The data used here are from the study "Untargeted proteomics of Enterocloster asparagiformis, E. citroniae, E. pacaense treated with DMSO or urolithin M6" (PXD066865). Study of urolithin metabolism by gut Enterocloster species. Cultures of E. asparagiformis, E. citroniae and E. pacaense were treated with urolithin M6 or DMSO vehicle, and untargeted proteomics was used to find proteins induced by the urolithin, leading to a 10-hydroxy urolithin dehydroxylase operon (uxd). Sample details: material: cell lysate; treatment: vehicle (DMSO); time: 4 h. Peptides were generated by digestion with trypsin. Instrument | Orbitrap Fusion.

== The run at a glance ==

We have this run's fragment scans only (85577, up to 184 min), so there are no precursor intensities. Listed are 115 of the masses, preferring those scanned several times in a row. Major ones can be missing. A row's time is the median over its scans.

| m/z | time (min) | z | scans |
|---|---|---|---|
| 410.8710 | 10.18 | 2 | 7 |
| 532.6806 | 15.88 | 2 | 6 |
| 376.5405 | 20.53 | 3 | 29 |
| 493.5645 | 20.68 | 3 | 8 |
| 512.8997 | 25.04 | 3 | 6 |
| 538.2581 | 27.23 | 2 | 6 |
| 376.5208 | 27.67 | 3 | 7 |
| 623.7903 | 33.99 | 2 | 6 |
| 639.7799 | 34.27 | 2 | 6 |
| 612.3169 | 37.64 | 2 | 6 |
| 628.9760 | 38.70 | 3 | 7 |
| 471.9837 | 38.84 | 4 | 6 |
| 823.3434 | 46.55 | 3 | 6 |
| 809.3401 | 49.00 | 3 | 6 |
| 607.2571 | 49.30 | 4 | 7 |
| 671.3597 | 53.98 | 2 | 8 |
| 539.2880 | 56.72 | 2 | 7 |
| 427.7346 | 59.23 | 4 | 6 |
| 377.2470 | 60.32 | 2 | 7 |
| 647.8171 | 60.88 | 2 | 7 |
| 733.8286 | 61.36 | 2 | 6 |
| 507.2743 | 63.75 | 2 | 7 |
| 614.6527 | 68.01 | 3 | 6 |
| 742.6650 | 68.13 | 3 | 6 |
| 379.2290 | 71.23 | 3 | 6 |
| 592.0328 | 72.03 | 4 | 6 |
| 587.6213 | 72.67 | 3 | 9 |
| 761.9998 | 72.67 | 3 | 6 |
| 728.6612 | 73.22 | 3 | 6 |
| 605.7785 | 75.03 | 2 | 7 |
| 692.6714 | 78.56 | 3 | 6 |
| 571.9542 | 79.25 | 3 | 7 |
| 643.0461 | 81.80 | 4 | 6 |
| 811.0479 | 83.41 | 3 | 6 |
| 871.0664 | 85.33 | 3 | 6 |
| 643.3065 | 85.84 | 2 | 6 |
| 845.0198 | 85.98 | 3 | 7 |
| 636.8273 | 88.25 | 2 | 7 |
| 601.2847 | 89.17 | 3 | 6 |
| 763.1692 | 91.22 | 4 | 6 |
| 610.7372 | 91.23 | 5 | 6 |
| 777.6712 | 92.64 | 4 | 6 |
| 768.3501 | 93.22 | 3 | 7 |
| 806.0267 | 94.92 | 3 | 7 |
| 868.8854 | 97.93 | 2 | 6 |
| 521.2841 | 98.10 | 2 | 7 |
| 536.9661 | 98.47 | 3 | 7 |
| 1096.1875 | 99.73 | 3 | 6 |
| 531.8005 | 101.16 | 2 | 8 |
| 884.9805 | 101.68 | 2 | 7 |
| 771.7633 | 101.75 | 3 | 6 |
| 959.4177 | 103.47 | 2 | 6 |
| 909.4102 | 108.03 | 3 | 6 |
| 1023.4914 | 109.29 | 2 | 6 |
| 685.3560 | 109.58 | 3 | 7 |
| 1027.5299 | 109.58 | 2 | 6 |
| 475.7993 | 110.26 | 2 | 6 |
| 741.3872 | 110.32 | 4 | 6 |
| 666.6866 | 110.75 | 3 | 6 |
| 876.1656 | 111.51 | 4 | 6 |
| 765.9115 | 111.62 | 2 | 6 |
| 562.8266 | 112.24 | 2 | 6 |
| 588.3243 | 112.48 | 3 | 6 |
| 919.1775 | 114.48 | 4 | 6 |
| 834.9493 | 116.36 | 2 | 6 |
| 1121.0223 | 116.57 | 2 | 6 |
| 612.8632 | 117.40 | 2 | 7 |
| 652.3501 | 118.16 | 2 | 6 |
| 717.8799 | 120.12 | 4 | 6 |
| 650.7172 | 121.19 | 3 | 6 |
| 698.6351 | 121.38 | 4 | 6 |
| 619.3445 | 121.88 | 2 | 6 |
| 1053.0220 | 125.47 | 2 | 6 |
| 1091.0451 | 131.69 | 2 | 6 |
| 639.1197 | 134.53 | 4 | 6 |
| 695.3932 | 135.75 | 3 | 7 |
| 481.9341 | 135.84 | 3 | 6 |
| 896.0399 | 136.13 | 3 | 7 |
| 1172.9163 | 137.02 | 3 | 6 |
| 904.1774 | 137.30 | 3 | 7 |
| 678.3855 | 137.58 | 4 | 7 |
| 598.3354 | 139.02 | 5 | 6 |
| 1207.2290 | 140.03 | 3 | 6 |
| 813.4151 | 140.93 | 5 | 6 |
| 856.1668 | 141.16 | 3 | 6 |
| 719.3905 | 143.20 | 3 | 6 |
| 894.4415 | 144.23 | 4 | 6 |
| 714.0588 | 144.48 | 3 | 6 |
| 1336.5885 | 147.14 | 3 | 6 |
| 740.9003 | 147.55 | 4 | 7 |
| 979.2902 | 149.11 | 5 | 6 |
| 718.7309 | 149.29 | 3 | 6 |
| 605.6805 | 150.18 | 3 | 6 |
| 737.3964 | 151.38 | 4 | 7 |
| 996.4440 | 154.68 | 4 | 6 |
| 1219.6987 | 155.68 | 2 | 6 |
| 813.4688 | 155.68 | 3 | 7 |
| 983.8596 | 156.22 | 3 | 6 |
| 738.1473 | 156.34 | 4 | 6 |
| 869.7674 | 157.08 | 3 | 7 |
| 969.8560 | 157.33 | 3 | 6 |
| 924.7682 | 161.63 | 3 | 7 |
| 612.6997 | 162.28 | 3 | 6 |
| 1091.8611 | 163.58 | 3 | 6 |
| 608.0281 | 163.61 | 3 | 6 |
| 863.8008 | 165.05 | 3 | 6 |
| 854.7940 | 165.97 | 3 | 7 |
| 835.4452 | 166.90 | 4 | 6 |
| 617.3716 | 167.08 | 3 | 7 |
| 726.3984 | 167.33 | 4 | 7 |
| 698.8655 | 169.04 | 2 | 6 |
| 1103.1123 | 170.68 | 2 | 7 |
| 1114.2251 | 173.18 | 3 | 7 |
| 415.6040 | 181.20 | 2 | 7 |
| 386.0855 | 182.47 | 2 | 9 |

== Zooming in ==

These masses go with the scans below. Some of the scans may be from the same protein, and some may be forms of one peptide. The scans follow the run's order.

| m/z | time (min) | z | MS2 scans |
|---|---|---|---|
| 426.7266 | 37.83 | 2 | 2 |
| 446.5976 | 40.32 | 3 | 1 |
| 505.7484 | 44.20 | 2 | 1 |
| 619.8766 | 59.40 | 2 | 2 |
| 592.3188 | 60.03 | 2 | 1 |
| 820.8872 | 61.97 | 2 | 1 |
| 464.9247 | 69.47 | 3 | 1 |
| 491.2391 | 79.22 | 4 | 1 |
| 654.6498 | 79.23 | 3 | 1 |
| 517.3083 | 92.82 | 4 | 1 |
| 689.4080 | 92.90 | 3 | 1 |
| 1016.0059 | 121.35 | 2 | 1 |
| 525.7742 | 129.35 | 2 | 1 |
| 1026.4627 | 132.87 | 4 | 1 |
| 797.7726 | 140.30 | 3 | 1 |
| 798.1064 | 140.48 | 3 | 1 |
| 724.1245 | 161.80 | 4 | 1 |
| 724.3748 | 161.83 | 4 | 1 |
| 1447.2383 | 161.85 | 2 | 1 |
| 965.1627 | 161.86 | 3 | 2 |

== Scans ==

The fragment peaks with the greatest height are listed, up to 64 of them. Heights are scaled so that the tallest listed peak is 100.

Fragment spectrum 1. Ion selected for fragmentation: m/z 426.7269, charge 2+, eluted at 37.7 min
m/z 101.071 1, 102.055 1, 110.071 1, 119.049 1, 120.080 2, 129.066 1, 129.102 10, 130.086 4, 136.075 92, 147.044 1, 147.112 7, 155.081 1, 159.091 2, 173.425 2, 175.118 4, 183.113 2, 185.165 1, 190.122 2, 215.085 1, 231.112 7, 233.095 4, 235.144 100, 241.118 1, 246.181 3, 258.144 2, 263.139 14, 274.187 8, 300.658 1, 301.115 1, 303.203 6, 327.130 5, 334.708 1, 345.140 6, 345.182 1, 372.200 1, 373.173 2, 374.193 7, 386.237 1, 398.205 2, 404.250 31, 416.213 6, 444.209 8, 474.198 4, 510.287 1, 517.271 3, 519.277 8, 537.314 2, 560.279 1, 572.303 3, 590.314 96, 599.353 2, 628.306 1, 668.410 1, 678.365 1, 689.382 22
Assignments: 147.11 [y1 +K], 246.18 [y2 +V], 303.20 [y3 +G], 404.25 [y4 +T], 519.28 [y5 +D], 590.31 [y6 +A], 689.38 [y7 +V], 263.14 [b2 +YV], 129.10 [y1-18], 130.09 [y1-17], 386.24 [y4-18], 572.30 [y6-18], 235.14 [a2], 258.14 [int TGV], 345.14 [int ADTG], 373.17 [int DTGV], 136.08 [immonium Y]
Candidates: {"YVADTGVK": 0.99}

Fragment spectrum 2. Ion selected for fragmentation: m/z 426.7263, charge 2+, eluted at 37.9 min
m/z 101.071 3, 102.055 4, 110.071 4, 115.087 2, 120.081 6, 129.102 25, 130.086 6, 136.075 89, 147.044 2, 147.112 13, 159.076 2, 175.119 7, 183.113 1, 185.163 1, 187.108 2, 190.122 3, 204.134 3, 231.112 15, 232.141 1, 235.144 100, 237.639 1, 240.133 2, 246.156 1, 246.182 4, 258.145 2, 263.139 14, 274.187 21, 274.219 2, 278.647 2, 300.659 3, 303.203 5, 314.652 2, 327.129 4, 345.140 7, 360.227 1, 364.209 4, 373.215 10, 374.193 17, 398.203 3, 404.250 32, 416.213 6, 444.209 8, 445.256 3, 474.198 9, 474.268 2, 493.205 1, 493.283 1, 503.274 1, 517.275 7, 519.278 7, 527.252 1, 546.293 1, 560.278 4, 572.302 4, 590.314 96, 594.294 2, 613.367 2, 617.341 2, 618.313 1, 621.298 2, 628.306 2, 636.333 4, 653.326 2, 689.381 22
The same precursor as scan 1 and at about the same time. Recurring here: that scan's b2, y1, y2, y3, y4, y5, y6 and y7.
Assignments: 147.11 [y1 +K], 246.18 [y2 +V], 303.20 [y3 +G], 404.25 [y4 +T], 519.28 [y5 +D], 590.31 [y6 +A], 689.38 [y7 +V], 263.14 [b2 +YV], 129.10 [y1-18], 130.09 [y1-17], 572.30 [y6-18], 235.14 [a2], 159.08 [int TG], 240.13 [int TGV-18], 258.15 [int TGV], 345.14 [int ADTG], 136.08 [immonium Y]
Candidates: {"YVADTGVK": 0.99}

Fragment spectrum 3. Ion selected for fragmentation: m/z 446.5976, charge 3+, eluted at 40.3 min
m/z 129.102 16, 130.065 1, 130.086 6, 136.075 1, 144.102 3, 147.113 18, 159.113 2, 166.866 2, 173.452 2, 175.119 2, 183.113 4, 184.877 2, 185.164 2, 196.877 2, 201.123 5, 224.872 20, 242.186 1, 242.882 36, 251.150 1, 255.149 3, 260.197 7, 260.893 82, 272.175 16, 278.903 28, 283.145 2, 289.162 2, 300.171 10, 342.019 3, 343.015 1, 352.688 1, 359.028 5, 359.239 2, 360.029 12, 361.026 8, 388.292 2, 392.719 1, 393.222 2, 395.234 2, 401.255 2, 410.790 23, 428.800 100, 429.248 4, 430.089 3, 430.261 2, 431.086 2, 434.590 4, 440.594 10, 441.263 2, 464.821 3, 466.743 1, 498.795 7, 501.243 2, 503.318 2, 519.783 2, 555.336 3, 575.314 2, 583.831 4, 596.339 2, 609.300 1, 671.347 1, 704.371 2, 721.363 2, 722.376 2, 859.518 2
Assignments: 147.11 [y1 +K], 388.29 [y3 +LK], 503.32 [y4 +D], 859.52 [y7 +KDL], 430.26 [y7^2+], 498.80 [y8^2+ +H], 555.34 [y9^2+ +I], 722.38 [b6], 596.34 [b10^2+], 129.10 [y1-18], 130.09 [y1-17], 704.37 [b6-18], 352.69 [b6-18^2+], 466.74 [b8-18^2+], 201.12 [a2], 440.59 [precursor-18^3+]
Candidates: {"EVIHKDLDLKK": 0.90}

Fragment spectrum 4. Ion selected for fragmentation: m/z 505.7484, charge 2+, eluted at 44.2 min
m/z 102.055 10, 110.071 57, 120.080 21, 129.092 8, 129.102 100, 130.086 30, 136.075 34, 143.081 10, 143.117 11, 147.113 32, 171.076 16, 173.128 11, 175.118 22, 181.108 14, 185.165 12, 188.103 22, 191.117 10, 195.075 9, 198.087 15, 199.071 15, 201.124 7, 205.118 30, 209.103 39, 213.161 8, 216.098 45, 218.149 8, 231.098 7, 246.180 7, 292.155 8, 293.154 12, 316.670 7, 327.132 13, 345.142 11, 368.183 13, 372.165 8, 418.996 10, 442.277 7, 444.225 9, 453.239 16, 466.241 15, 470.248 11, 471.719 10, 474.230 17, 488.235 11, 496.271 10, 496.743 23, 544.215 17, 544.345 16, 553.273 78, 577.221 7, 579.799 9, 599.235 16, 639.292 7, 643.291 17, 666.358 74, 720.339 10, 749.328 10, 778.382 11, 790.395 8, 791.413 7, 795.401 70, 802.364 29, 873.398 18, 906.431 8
Assignments: 175.12 [y1 +R], 466.24 [y3 +YQ], 553.27 [y4 +S], 666.36 [y5 +I], 795.40 [y6 +E], 216.10 [b2 +NT], 345.14 [b3 +E], 198.09 [b2-18], 199.07 [b2-17], 327.13 [b3-18], 188.10 [a2], 496.74 [precursor-18^2+], 102.06 [immonium E], 136.08 [immonium Y]
Candidates: {"NTEISYQR": 0.90}

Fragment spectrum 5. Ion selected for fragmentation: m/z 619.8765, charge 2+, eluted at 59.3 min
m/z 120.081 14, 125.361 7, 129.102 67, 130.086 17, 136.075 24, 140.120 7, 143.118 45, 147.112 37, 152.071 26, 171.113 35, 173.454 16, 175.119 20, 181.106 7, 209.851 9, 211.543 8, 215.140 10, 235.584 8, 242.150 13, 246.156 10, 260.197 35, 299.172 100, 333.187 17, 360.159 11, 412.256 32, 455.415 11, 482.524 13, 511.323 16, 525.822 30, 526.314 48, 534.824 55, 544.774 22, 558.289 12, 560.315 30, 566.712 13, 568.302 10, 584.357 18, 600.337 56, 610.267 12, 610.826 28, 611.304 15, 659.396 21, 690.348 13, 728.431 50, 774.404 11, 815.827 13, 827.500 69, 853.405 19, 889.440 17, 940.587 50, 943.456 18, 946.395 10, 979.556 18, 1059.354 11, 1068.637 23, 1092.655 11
Assignments: 147.11 [y1 +K], 260.20 [y2 +L], 600.34 [y5 +PNE], 728.43 [y6 +K], 827.50 [y7 +V], 940.59 [y8 +I], 1068.64 [y9 +Q], 534.82 [y9^2+], 584.36 [y10^2+ +V], 171.11 [b2 +AV], 299.17 [b3 +Q], 412.26 [b4 +I], 511.32 [b5 +V], 979.56 [b9], 1092.66 [b10 +L], 129.10 [y1-18], 130.09 [y1-17], 525.82 [y9-18^2+], 526.31 [y9-17^2+], 143.12 [a2], 242.15 [int QI]
Candidates: {"AVQIVKPNELK": 0.99}

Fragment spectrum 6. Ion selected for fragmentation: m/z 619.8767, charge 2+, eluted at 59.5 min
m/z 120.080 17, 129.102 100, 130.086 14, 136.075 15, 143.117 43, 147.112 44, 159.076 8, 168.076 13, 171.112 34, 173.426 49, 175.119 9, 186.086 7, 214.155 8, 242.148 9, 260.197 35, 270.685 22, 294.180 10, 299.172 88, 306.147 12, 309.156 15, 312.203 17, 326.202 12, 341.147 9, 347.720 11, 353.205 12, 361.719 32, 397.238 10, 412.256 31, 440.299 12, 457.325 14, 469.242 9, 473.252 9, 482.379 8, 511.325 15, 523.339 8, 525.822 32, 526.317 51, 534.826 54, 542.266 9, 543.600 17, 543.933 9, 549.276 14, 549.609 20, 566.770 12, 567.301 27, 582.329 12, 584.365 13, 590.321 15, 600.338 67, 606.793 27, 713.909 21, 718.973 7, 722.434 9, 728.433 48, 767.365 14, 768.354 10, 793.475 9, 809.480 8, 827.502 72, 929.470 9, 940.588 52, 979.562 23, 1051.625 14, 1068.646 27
Same precursor as scan 5 and at about the same time. Recurring here: that scan's y2, y5, y6, y7, y8, y9, y9^2+ and y10^2+.
Assignments: 147.11 [y1 +K], 260.20 [y2 +L], 600.34 [y5 +PNE], 728.43 [y6 +K], 827.50 [y7 +V], 940.59 [y8 +I], 1068.65 [y9 +Q], 534.83 [y9^2+], 584.37 [y10^2+ +V], 171.11 [b2 +AV], 299.17 [b3 +Q], 412.26 [b4 +I], 511.33 [b5 +V], 979.56 [b9], 129.10 [y1-18], 130.09 [y1-17], 582.33 [y5-18], 1051.63 [y9-17], 525.82 [y9-18^2+], 526.32 [y9-17^2+], 143.12 [a2], 341.15 [int PNE], 469.24 [int KPNE]
Candidates: {"AVQIVKPNELK": 0.99}

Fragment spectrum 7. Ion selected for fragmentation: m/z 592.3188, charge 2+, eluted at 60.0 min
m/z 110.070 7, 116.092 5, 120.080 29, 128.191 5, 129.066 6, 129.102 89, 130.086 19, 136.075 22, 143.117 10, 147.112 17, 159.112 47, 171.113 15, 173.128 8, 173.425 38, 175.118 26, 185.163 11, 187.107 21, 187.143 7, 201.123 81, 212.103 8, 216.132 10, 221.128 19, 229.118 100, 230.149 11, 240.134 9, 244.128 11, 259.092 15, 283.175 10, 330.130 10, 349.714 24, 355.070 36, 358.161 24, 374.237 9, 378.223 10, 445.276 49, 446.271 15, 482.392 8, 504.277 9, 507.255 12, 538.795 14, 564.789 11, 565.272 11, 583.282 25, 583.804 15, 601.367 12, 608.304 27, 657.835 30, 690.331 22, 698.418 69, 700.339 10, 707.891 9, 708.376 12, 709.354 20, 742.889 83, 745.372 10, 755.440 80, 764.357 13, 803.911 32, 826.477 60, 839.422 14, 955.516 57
Assignments: 147.11 [y1 +K], 374.24 [y3 +NL], 445.28 [y4 +A], 601.37 [y6 +GV], 698.42 [y7 +P], 349.71 [y7^2+], 755.44 [y8 +G], 378.22 [y8^2+], 826.48 [y9 +A], 955.52 [y10 +E], 229.12 [b2 +VE], 358.16 [b3 +E], 129.10 [y1-18], 130.09 [y1-17], 201.12 [a2], 583.80 [precursor-17^2+], 129.07 [int AG], 143.12 [int VA-28], 171.11 [int VA], 212.10 [int GPG], 259.09 [int EE], 330.13 [int EEA]
Candidates: {"VEEAGPGVANLK": 0.99}

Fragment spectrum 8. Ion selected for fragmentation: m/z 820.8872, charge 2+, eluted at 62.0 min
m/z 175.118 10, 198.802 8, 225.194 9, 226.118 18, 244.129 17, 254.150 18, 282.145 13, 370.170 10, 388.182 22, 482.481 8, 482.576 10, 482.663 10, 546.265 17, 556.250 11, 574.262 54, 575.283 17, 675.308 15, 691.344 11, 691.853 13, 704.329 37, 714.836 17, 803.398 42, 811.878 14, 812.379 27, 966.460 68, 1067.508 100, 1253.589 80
Assignments: 175.12 [y1 +R], 575.28 [y5], 704.33 [y6 +E], 803.40 [y7 +V], 966.46 [y8 +Y], 1067.51 [y9 +T], 1253.59 [y10 +W], 691.34 [y11^2+ +K], 388.18 [b4], 574.26 [b5 +W], 675.31 [b6 +T], 370.17 [b4-18], 556.25 [b5-18], 546.27 [a5], 811.88 [precursor-18^2+], 812.38 [precursor-17^2+], 244.13 [int DK]
Candidates: {"SGDKWTYVENNATR": 0.99}

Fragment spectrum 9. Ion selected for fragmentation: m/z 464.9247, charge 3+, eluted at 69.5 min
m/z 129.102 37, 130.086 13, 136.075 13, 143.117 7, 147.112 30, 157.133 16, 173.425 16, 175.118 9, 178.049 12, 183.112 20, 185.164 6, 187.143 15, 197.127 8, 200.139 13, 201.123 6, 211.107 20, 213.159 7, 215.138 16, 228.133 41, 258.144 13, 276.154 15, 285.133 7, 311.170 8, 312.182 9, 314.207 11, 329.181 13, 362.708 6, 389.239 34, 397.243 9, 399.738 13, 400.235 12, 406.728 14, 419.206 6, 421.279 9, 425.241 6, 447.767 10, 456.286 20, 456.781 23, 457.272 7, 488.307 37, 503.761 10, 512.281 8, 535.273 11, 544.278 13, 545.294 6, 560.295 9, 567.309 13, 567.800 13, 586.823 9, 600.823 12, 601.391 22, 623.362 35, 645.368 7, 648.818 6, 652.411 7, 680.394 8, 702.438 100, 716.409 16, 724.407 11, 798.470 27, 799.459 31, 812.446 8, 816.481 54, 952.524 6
Assignments: 175.12 [y1 +R], 623.36 [y5], 312.18 [y5^2+], 724.41 [y6 +T], 362.71 [y6^2+], 952.52 [y8 +DI], 512.28 [y9^2+ +A], 503.76 [y9-17^2+], 567.31 [y10-18^2+], 567.80 [y10-17^2+], 544.28 [b11-18^2+], 600.82 [b12-18^2+]
Candidates: {"AGIQADITPHTLR": 0.90}
Likely interfering peptide: LNTLVIEK [z=2] - 147.11 [y1], 228.13 [b2], 276.15 [y2], 329.18 [b3], 389.24 [y3], 488.31 [y4], 601.39 [y5], 702.44 [y6], 816.48 [y7]

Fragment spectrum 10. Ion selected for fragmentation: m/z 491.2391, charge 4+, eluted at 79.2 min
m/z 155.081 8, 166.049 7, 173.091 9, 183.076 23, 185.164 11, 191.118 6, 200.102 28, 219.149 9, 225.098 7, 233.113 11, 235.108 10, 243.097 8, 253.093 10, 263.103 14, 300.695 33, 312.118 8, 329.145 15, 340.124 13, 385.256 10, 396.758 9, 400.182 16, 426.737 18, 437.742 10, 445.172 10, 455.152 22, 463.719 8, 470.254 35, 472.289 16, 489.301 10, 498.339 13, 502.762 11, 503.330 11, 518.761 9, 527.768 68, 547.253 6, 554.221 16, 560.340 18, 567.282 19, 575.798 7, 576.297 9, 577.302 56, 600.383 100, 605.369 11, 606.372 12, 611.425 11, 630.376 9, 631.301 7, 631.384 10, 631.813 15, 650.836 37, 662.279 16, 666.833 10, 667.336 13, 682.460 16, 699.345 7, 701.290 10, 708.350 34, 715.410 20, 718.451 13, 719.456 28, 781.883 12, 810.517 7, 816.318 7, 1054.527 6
Assignments: 503.33 [y4], 600.38 [y5 +P], 300.70 [y5^2+], 715.41 [y6 +D], 426.74 [y7^2+ +H], 470.25 [y8^2+ +S], 1054.53 [y9 +D], 527.77 [y9^2+], 577.30 [y10^2+ +V], 650.84 [y11^2+ +F], 708.35 [y12^2+ +D], 781.88 [y13^2+ +F], 200.10 [b2 +AQ], 329.15 [b3 +E], 400.18 [b4 +A], 547.25 [b5 +F], 662.28 [b6 +D], 518.76 [y9-18^2+], 699.35 [y12-18^2+], 183.08 [b2-17], 312.12 [b3-17], 225.10 [int SH], 235.11 [int FD-28], 253.09 [int HD], 263.10 [int FD], 340.12 [int DSH], 455.15 [int DSHD]
Candidates: {"AQEAFDFVDSHDPSIRK": 0.99}
Likely interfering peptide: ATQAILPLR [z=2] - 173.09 [b2], 385.26 [y3], 498.34 [y4], 611.43 [y5], 682.46 [y6], 810.52 [y7]

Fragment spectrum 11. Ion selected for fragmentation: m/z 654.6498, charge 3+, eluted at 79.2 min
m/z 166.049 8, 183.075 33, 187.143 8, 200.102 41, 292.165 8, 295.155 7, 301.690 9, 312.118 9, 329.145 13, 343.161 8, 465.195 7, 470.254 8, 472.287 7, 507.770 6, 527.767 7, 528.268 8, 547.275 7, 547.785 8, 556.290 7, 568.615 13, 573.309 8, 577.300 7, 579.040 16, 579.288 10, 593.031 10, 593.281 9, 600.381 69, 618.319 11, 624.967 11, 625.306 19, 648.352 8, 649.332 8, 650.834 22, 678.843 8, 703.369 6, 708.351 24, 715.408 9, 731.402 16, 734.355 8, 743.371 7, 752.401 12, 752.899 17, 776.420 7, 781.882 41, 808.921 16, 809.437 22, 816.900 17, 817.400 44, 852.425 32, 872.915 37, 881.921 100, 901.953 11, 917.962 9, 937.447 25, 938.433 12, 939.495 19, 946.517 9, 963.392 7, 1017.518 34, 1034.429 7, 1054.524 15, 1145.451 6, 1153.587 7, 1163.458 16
The same neutral mass as scan 10, in a different charge state and at about the same time. Recurring here: that scan's y6, y8^2+, y9, y9^2+, y10^2+, y11^2+, y12^2+ and y13^2+.
Assignments: 600.38 [y5], 715.41 [y6 +D], 939.50 [y8 +SH], 470.25 [y8^2+], 1054.52 [y9 +D], 527.77 [y9^2+], 1153.59 [y10 +V], 577.30 [y10^2+], 650.83 [y11^2+ +F], 708.35 [y12^2+ +D], 781.88 [y13^2+ +F], 817.40 [y14^2+ +A], 881.92 [y15^2+ +E], 200.10 [b2 +AQ], 329.15 [b3 +E], 872.92 [y15-18^2+], 183.08 [b2-17], 312.12 [b3-17], 528.27 [y9^2+ isotope]
Candidates: {"AQEAFDFVDSHDPSIRK": 0.99}

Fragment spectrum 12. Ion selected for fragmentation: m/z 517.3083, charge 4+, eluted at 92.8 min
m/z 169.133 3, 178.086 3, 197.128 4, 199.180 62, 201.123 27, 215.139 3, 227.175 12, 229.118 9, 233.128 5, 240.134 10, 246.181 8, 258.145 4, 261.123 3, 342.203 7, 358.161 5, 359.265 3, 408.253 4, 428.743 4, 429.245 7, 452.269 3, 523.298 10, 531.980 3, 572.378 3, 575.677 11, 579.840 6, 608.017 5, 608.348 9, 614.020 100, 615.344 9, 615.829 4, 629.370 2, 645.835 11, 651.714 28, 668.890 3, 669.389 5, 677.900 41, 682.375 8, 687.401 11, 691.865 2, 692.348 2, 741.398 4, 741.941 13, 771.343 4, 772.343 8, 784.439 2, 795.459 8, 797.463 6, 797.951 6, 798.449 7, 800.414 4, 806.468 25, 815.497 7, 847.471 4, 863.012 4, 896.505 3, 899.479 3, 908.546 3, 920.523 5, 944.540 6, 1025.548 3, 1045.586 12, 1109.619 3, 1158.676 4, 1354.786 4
Assignments: 246.18 [y2 +VK], 359.27 [y3 +L], 572.38 [y5 +NV], 687.40 [y6 +D], 815.50 [y7 +K], 408.25 [y7^2+], 944.54 [y8 +E], 1045.59 [y9 +T], 523.30 [y9^2+], 1158.68 [y10 +I], 579.84 [y10^2+], 629.37 [y11^2+ +V], 1354.79 [y12 +P], 677.90 [y12^2+], 452.27 [y12^3+], 741.94 [y13^2+ +K], 806.47 [y14^2+ +E], 863.01 [y15^2+ +I], 575.68 [y15^3+], 920.52 [y16^2+ +D], 614.02 [y16^3+], 651.71 [y17^3+ +I], 227.18 [b2 +LI], 342.20 [b3 +D], 908.55 [b8], 669.39 [y6-18], 668.89 [y12-18^2+], 797.46 [y14-18^2+], 797.95 [y14-17^2+], 199.18 [a2], 169.13 [int PV-28], 197.13 [int PV], 201.12 [int ID-28], 215.14 [int IT], 229.12 [int ID], 240.13 [int EK-18], 258.15 [int EK], 358.16 [int DIE], 798.45 [y14-17^2+ isotope]
Candidates: {"LIDIEKPVITEKDNVLVK": 0.99}

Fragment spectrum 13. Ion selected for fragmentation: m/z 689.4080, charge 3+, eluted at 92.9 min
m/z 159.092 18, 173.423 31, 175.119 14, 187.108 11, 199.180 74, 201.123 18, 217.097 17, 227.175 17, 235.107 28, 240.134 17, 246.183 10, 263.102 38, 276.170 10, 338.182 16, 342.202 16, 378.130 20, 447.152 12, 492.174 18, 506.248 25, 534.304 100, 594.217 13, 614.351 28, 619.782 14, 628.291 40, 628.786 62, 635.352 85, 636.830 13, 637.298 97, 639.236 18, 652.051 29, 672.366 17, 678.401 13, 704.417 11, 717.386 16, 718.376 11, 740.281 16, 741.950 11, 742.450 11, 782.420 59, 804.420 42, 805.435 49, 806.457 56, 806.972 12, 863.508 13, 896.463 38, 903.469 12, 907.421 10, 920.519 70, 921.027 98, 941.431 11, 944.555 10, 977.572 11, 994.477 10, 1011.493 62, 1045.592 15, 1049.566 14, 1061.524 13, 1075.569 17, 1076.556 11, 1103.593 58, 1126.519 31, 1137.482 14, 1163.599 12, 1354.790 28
The same neutral mass as scan 12, in a different charge state and at about the same time. The peaks in common include that scan's b3, y2, y8, y9, y12, y13^2+, y14^2+ and y16^2+.
Assignments: 246.18 [y2 +VK], 944.56 [y8], 1045.59 [y9 +T], 1354.79 [y12 +PVI], 741.95 [y13^2+ +K], 806.46 [y14^2+ +E], 920.52 [y16^2+ +DI], 227.18 [b2 +LI], 342.20 [b3 +D], 199.18 [a2], 742.45 [y13^2+ isotope], 921.03 [y16^2+ isotope]
Candidates: {"LIDIEKPVITEKDNVLVK": 0.90}

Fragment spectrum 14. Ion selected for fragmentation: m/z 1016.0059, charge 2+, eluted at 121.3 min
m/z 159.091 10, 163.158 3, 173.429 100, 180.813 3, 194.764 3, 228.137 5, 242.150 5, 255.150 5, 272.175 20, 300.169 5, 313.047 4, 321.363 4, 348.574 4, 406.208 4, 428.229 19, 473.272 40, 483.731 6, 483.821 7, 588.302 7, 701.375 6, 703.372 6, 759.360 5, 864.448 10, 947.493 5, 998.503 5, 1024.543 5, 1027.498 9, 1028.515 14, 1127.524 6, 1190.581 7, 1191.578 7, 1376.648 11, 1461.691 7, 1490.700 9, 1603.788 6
Assignments: 473.27 [y5], 588.30 [y6 +D], 701.38 [y7 +L], 864.45 [y8 +Y], 1027.50 [y9 +Y], 1190.58 [y10 +Y], 300.17 [b2 +WI], 428.23 [b3 +Q], 272.18 [a2], 159.09 [immonium W], 1191.58 [y10 isotope]
Candidates: {"WIQLNGQYYYLDPATGK via the M+1 peak": 0.90, "WIQLN(deam)GQYYYLDPATGK": 0.05}
The extra dalton could be deamidation or an isotope peak.

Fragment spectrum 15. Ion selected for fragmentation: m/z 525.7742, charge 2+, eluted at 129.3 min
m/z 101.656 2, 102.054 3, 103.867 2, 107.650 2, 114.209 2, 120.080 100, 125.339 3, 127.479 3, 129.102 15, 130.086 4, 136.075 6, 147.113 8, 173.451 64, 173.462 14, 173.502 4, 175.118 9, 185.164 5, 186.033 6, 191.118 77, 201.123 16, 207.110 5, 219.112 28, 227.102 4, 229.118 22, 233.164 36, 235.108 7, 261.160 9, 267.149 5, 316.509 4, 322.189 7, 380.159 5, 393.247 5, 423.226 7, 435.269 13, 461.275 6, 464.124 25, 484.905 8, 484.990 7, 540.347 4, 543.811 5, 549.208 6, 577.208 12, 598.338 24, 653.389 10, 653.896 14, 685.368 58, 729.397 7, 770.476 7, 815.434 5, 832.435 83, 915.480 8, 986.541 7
Assignments: 175.12 [y1 +R], 322.19 [y2 +F], 435.27 [y3 +L], 598.34 [y4 +Y], 685.37 [y5 +S], 832.44 [y6 +F], 219.11 [b2 +AF], 191.12 [a2], 233.16 [int LF-28], 235.11 [int FS], 261.16 [int LF], 120.08 [immonium F], 136.08 [immonium Y]
Candidates: {"AFFSYLFR": 0.99}

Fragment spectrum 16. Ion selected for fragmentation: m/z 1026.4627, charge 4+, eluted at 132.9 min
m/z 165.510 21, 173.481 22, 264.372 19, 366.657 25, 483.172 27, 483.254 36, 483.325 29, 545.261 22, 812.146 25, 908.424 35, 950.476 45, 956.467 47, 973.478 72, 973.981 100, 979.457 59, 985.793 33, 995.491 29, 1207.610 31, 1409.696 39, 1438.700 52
Assignments: no assignments
Candidates: no reliable match

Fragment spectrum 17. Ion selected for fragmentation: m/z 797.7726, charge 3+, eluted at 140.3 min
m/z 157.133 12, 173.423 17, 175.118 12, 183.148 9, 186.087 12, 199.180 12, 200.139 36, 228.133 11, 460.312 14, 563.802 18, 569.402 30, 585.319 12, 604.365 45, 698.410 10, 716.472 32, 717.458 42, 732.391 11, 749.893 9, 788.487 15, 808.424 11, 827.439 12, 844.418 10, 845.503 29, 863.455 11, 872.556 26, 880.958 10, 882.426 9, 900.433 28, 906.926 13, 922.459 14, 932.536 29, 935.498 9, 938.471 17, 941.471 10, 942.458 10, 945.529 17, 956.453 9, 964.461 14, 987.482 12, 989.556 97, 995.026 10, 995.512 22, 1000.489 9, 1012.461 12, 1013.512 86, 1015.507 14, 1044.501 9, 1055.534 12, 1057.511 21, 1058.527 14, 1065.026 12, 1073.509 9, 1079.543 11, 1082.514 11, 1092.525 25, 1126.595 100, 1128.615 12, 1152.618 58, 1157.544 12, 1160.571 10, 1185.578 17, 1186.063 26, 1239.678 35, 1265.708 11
Assignments: 460.31 [y4], 604.37 [y6 +GS], 788.49 [y8 +AL], 845.50 [y9 +G], 932.54 [y10 +S], 989.56 [y11 +G], 1152.62 [y12 +Y], 1265.71 [y13 +I], 900.43 [b8], 1013.51 [b9 +L], 1126.60 [b10 +L], 563.80 [b10^2+], 1239.68 [b11 +I], 882.43 [b8-18], 995.51 [b9-18]
Candidates: {"ADLEKDDLLLIYGSGALGSSILK": 0.99}

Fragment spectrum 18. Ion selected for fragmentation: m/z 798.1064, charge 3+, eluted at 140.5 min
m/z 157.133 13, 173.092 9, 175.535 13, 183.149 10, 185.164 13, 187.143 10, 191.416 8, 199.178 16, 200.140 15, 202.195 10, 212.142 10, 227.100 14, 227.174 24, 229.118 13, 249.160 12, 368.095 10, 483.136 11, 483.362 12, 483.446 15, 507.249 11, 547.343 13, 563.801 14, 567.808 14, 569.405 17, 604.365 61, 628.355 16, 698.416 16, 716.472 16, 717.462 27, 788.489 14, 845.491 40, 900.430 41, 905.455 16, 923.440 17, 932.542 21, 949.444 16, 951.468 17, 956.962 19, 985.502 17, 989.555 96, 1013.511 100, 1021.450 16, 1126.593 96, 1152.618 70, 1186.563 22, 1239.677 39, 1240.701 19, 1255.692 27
Assignments: 187.14 [y3^2+ +ILK], 547.34 [y5 +SS], 604.37 [y6 +G], 788.49 [y8 +AL], 932.54 [y10 +SG], 989.56 [y11 +G], 1152.62 [y12 +Y], 900.43 [b8], 1013.51 [b9 +L], 1126.59 [b10 +L], 563.80 [b10^2+], 1239.68 [b11 +I], 567.81 [y12-18^2+], 199.18 [int LL-28], 227.17 [int LL], 229.12 [int DL]
Candidates: {"ADLEKDDLLLIYGSGALGSSILK via the M+1 peak": 0.99}

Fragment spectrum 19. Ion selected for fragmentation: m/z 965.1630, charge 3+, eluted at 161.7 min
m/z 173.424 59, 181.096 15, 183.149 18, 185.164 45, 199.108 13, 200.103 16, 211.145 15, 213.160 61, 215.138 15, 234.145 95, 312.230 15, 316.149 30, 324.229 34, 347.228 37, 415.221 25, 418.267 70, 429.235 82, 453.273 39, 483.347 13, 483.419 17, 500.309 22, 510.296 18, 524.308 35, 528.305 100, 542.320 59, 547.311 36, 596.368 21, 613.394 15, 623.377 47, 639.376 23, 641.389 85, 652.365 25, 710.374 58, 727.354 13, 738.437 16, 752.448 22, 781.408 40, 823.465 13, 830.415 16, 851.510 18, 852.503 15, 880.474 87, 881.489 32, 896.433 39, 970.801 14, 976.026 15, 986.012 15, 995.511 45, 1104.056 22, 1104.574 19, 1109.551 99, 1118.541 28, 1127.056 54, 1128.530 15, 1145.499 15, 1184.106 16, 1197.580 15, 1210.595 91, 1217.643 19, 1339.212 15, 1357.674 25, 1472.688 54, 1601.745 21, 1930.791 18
Assignments: 234.15 [y2 +SK], 347.23 [y3 +I], 418.27 [y4 +A], 547.31 [y5 +E], 710.37 [y6 +Y], 823.47 [y7 +L], 880.47 [y8 +G], 995.51 [y9 +D], 1109.55 [y10 +N], 1210.60 [y11 +T], 1357.67 [y12 +F], 1472.69 [y13 +D], 1601.75 [y14 +E], 1127.06 [y20^2+], 213.16 [b2 +VL], 429.24 [b4 +TD], 528.31 [b5 +V], 641.39 [b6 +L], 738.44 [b7 +P], 851.51 [b8 +I], 1118.54 [y20-17^2+], 510.30 [b5-18], 623.38 [b6-18], 185.16 [a2], 500.31 [a5], 613.39 [a6], 183.15 [int LP-28], 200.10 [int AQ], 211.15 [int LP], 215.14 [int LT], 316.15 [int TDV], 324.23 [int LPI], 453.27 [int PILE], 524.31 [int PILEA], 652.37 [int PILEAQ]
Candidates: {"VLTDVLPILEAQEDFTNDGLYEAISK": 0.99}

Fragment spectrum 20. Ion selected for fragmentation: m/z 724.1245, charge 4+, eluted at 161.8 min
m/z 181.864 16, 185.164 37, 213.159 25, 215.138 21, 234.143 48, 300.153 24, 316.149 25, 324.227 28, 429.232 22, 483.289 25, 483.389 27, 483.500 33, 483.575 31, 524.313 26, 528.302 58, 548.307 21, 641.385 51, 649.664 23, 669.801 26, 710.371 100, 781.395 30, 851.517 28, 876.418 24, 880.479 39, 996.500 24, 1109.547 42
Same neutral mass as scan 19, in a different charge state and at about the same time. Recurring here: scan 19's b4, b5, b6, b8, y2, y6, y8 and y10.
Assignments: 234.14 [y2 +SK], 710.37 [y6], 880.48 [y8 +GL], 1109.55 [y10 +ND], 213.16 [b2 +VL], 429.23 [b4 +TD], 528.30 [b5 +V], 641.39 [b6 +L], 851.52 [b8 +PI], 185.16 [a2], 215.14 [int LT], 316.15 [int TDV], 324.23 [int LPI]
Candidates: {"VLTDVLPILEAQEDFTNDGLYEAISK": 0.90}

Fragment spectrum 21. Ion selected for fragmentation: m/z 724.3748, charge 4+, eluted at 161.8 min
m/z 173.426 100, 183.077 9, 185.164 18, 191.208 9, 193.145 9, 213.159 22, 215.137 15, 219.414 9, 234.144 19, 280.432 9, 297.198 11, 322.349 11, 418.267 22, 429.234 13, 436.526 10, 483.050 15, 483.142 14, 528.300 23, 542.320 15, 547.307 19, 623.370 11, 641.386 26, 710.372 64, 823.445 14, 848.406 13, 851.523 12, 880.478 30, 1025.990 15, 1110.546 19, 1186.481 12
Assignments: 234.14 [y2 +SK], 418.27 [y4 +AI], 547.31 [y5 +E], 710.37 [y6 +Y], 823.45 [y7 +L], 880.48 [y8 +G], 213.16 [b2 +VL], 429.23 [b4 +TD], 528.30 [b5 +V], 641.39 [b6 +L], 851.52 [b8 +PI], 623.37 [b6-18], 185.16 [a2], 215.14 [int LT]
Candidates: {"VLTDVLPILEAQEDFTNDGLYEAISK via the M+1 peak": 0.90}

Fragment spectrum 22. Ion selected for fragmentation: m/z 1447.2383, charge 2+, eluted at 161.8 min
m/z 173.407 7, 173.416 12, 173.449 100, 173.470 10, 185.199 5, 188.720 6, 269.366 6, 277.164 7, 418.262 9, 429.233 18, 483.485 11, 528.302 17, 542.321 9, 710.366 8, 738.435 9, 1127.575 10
Same neutral mass as scan 19, at another charge and at about the same time. Recurring here: scan 19's b4, b5, b7, y4 and y6.
Assignments: 418.26 [y4], 710.37 [y6 +YE], 429.23 [b4], 528.30 [b5 +V], 738.44 [b7 +LP]
Candidates: {"VLTDVLPILEAQEDFTNDGLYEAISK": 0.60}

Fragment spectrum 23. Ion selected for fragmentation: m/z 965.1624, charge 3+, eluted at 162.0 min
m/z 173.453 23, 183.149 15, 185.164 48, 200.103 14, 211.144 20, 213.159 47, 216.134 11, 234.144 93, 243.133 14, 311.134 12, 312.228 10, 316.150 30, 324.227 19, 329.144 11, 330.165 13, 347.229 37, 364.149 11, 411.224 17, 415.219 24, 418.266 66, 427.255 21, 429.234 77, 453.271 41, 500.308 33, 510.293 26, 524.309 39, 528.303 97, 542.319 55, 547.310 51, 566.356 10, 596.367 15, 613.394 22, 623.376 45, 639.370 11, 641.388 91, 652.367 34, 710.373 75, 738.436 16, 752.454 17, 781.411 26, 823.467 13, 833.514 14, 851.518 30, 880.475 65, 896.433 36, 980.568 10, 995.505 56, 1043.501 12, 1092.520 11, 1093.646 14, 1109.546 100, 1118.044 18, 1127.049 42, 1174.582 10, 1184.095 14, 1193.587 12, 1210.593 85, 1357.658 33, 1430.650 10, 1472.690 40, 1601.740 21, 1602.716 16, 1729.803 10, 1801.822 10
The same precursor as scan 19 and at about the same time. The peaks in common include that scan's y8, y9, y10, y11, y12, y13, y14 and y20^2+.
Assignments: 234.14 [y2 +SK], 347.23 [y3 +I], 418.27 [y4 +A], 547.31 [y5 +E], 710.37 [y6 +Y], 880.48 [y8 +GL], 995.51 [y9 +D], 1109.55 [y10 +N], 1210.59 [y11 +T], 1357.66 [y12 +F], 1472.69 [y13 +D], 1601.74 [y14 +E], 1729.80 [y15 +Q], 1127.05 [y20^2+], 213.16 [b2 +VL], 429.23 [b4 +TD], 528.30 [b5 +V], 641.39 [b6 +L], 738.44 [b7 +P], 851.52 [b8 +I], 1093.65 [b10 +LE], 216.13 [y2-18], 1092.52 [y10-17], 1118.04 [y20-18^2+], 1174.58 [y21-18^2+], 411.22 [b4-18], 510.29 [b5-18], 623.38 [b6-18], 833.51 [b8-18], 185.16 [a2], 500.31 [a5], 613.39 [a6], 183.15 [int LP-28], 200.10 [int AQ], 211.14 [int LP], 243.13 [int LE], 311.13 [int EAQ-18], 316.15 [int TDV], 324.23 [int LPI], 329.14 [int EAQ], 330.17 [int LTD], 364.15 [int DFT], 427.26 [int ILEA], 453.27 [int PILE], 524.31 [int PILEA], 652.37 [int PILEAQ]
Candidates: {"VLTDVLPILEAQEDFTNDGLYEAISK": 0.99}

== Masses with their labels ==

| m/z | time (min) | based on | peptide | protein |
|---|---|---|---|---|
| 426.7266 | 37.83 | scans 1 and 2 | YVADTGVK | gltX |
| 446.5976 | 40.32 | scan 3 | EVIHKDLDLKK | gltX |
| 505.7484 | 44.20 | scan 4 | NTEISYQR | Site-specific tyrosine recombinase (A0ABV1DEN6) |
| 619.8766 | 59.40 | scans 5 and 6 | AVQIVKPNELK | Alcohol dehydrogenase catalytic domain-containing protein (A0A3E2VFH9) |
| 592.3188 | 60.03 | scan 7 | VEEAGPGVANLK | Alcohol dehydrogenase catalytic domain-containing protein (A0A3E2VFH9) |
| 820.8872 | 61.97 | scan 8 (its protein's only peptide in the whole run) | SGDKWTYVENNATR | Cell wall-binding repeat protein (C0CU32) (rests on one peptide) |
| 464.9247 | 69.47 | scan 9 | AGIQADITPHTLR | Site-specific tyrosine recombinase (A0ABV1DEN6) |
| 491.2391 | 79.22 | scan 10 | AQEAFDFVDSHDPSIRK | Alcohol dehydrogenase catalytic domain-containing protein (A0A3E2VFH9) |
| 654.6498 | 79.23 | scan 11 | AQEAFDFVDSHDPSIRK | Alcohol dehydrogenase catalytic domain-containing protein (A0A3E2VFH9) |
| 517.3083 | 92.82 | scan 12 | LIDIEKPVITEKDNVLVK | Alcohol dehydrogenase catalytic domain-containing protein (A0A3E2VFH9) |
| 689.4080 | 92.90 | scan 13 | LIDIEKPVITEKDNVLVK | Alcohol dehydrogenase catalytic domain-containing protein (A0A3E2VFH9) |
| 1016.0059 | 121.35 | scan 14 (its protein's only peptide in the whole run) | WIQLNGQYYYLDPATGK via the M+1 peak | Cell wall-binding repeat protein (C0CU32) (rests on one peptide) |
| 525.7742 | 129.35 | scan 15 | AFFSYLFR | Site-specific tyrosine recombinase (A0ABV1DEN6) |
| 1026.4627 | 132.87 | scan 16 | unknown | - |
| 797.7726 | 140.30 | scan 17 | ADLEKDDLLLIYGSGALGSSILK | Alcohol dehydrogenase catalytic domain-containing protein (A0A3E2VFH9) |
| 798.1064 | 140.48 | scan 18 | ADLEKDDLLLIYGSGALGSSILK via the M+1 peak | Alcohol dehydrogenase catalytic domain-containing protein (A0A3E2VFH9) |
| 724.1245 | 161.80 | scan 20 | VLTDVLPILEAQEDFTNDGLYEAISK | gltX |
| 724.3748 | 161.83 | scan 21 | VLTDVLPILEAQEDFTNDGLYEAISK via the M+1 peak | gltX |
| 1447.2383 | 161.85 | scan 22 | VLTDVLPILEAQEDFTNDGLYEAISK (uncertain) | gltX, if the peptide is right |
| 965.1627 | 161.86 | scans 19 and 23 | VLTDVLPILEAQEDFTNDGLYEAISK | gltX |

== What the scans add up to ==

- Scans 1, 2, 3, 19, 20, 21 and 23: 3 peptides of Glutamate--tRNA ligase (gltX, C0CZS3, [Clostridium] asparagiforme). These scans cover residues 330-340 and 388-421 of its 467 residues. Scan 22 may belong here too.
- Scans 4, 9 and 15: 3 peptides of Site-specific tyrosine recombinase (WMQ36_28100, A0ABV1DEN6, Enterocloster hominis). These scans cover residues 21-28, 79-86 and 231-243 of its 294 residues.
- Scans 5, 6, 7, 10, 11, 12, 13, 17 and 18: 5 peptides of Alcohol dehydrogenase catalytic domain-containing protein (GPL26_23390, A0A3E2VFH9, Enterocloster citroniae). These scans cover residues 3-31, 66-77, 157-179 and 317-333 of its 340 residues.
- Scans 8 and 14: 2 peptides of Cell wall-binding repeat protein (CLOSTASPAR_00481, C0CU32, [Clostridium] asparagiforme). These scans cover residues 35-48 and 240-256 of its 369 residues.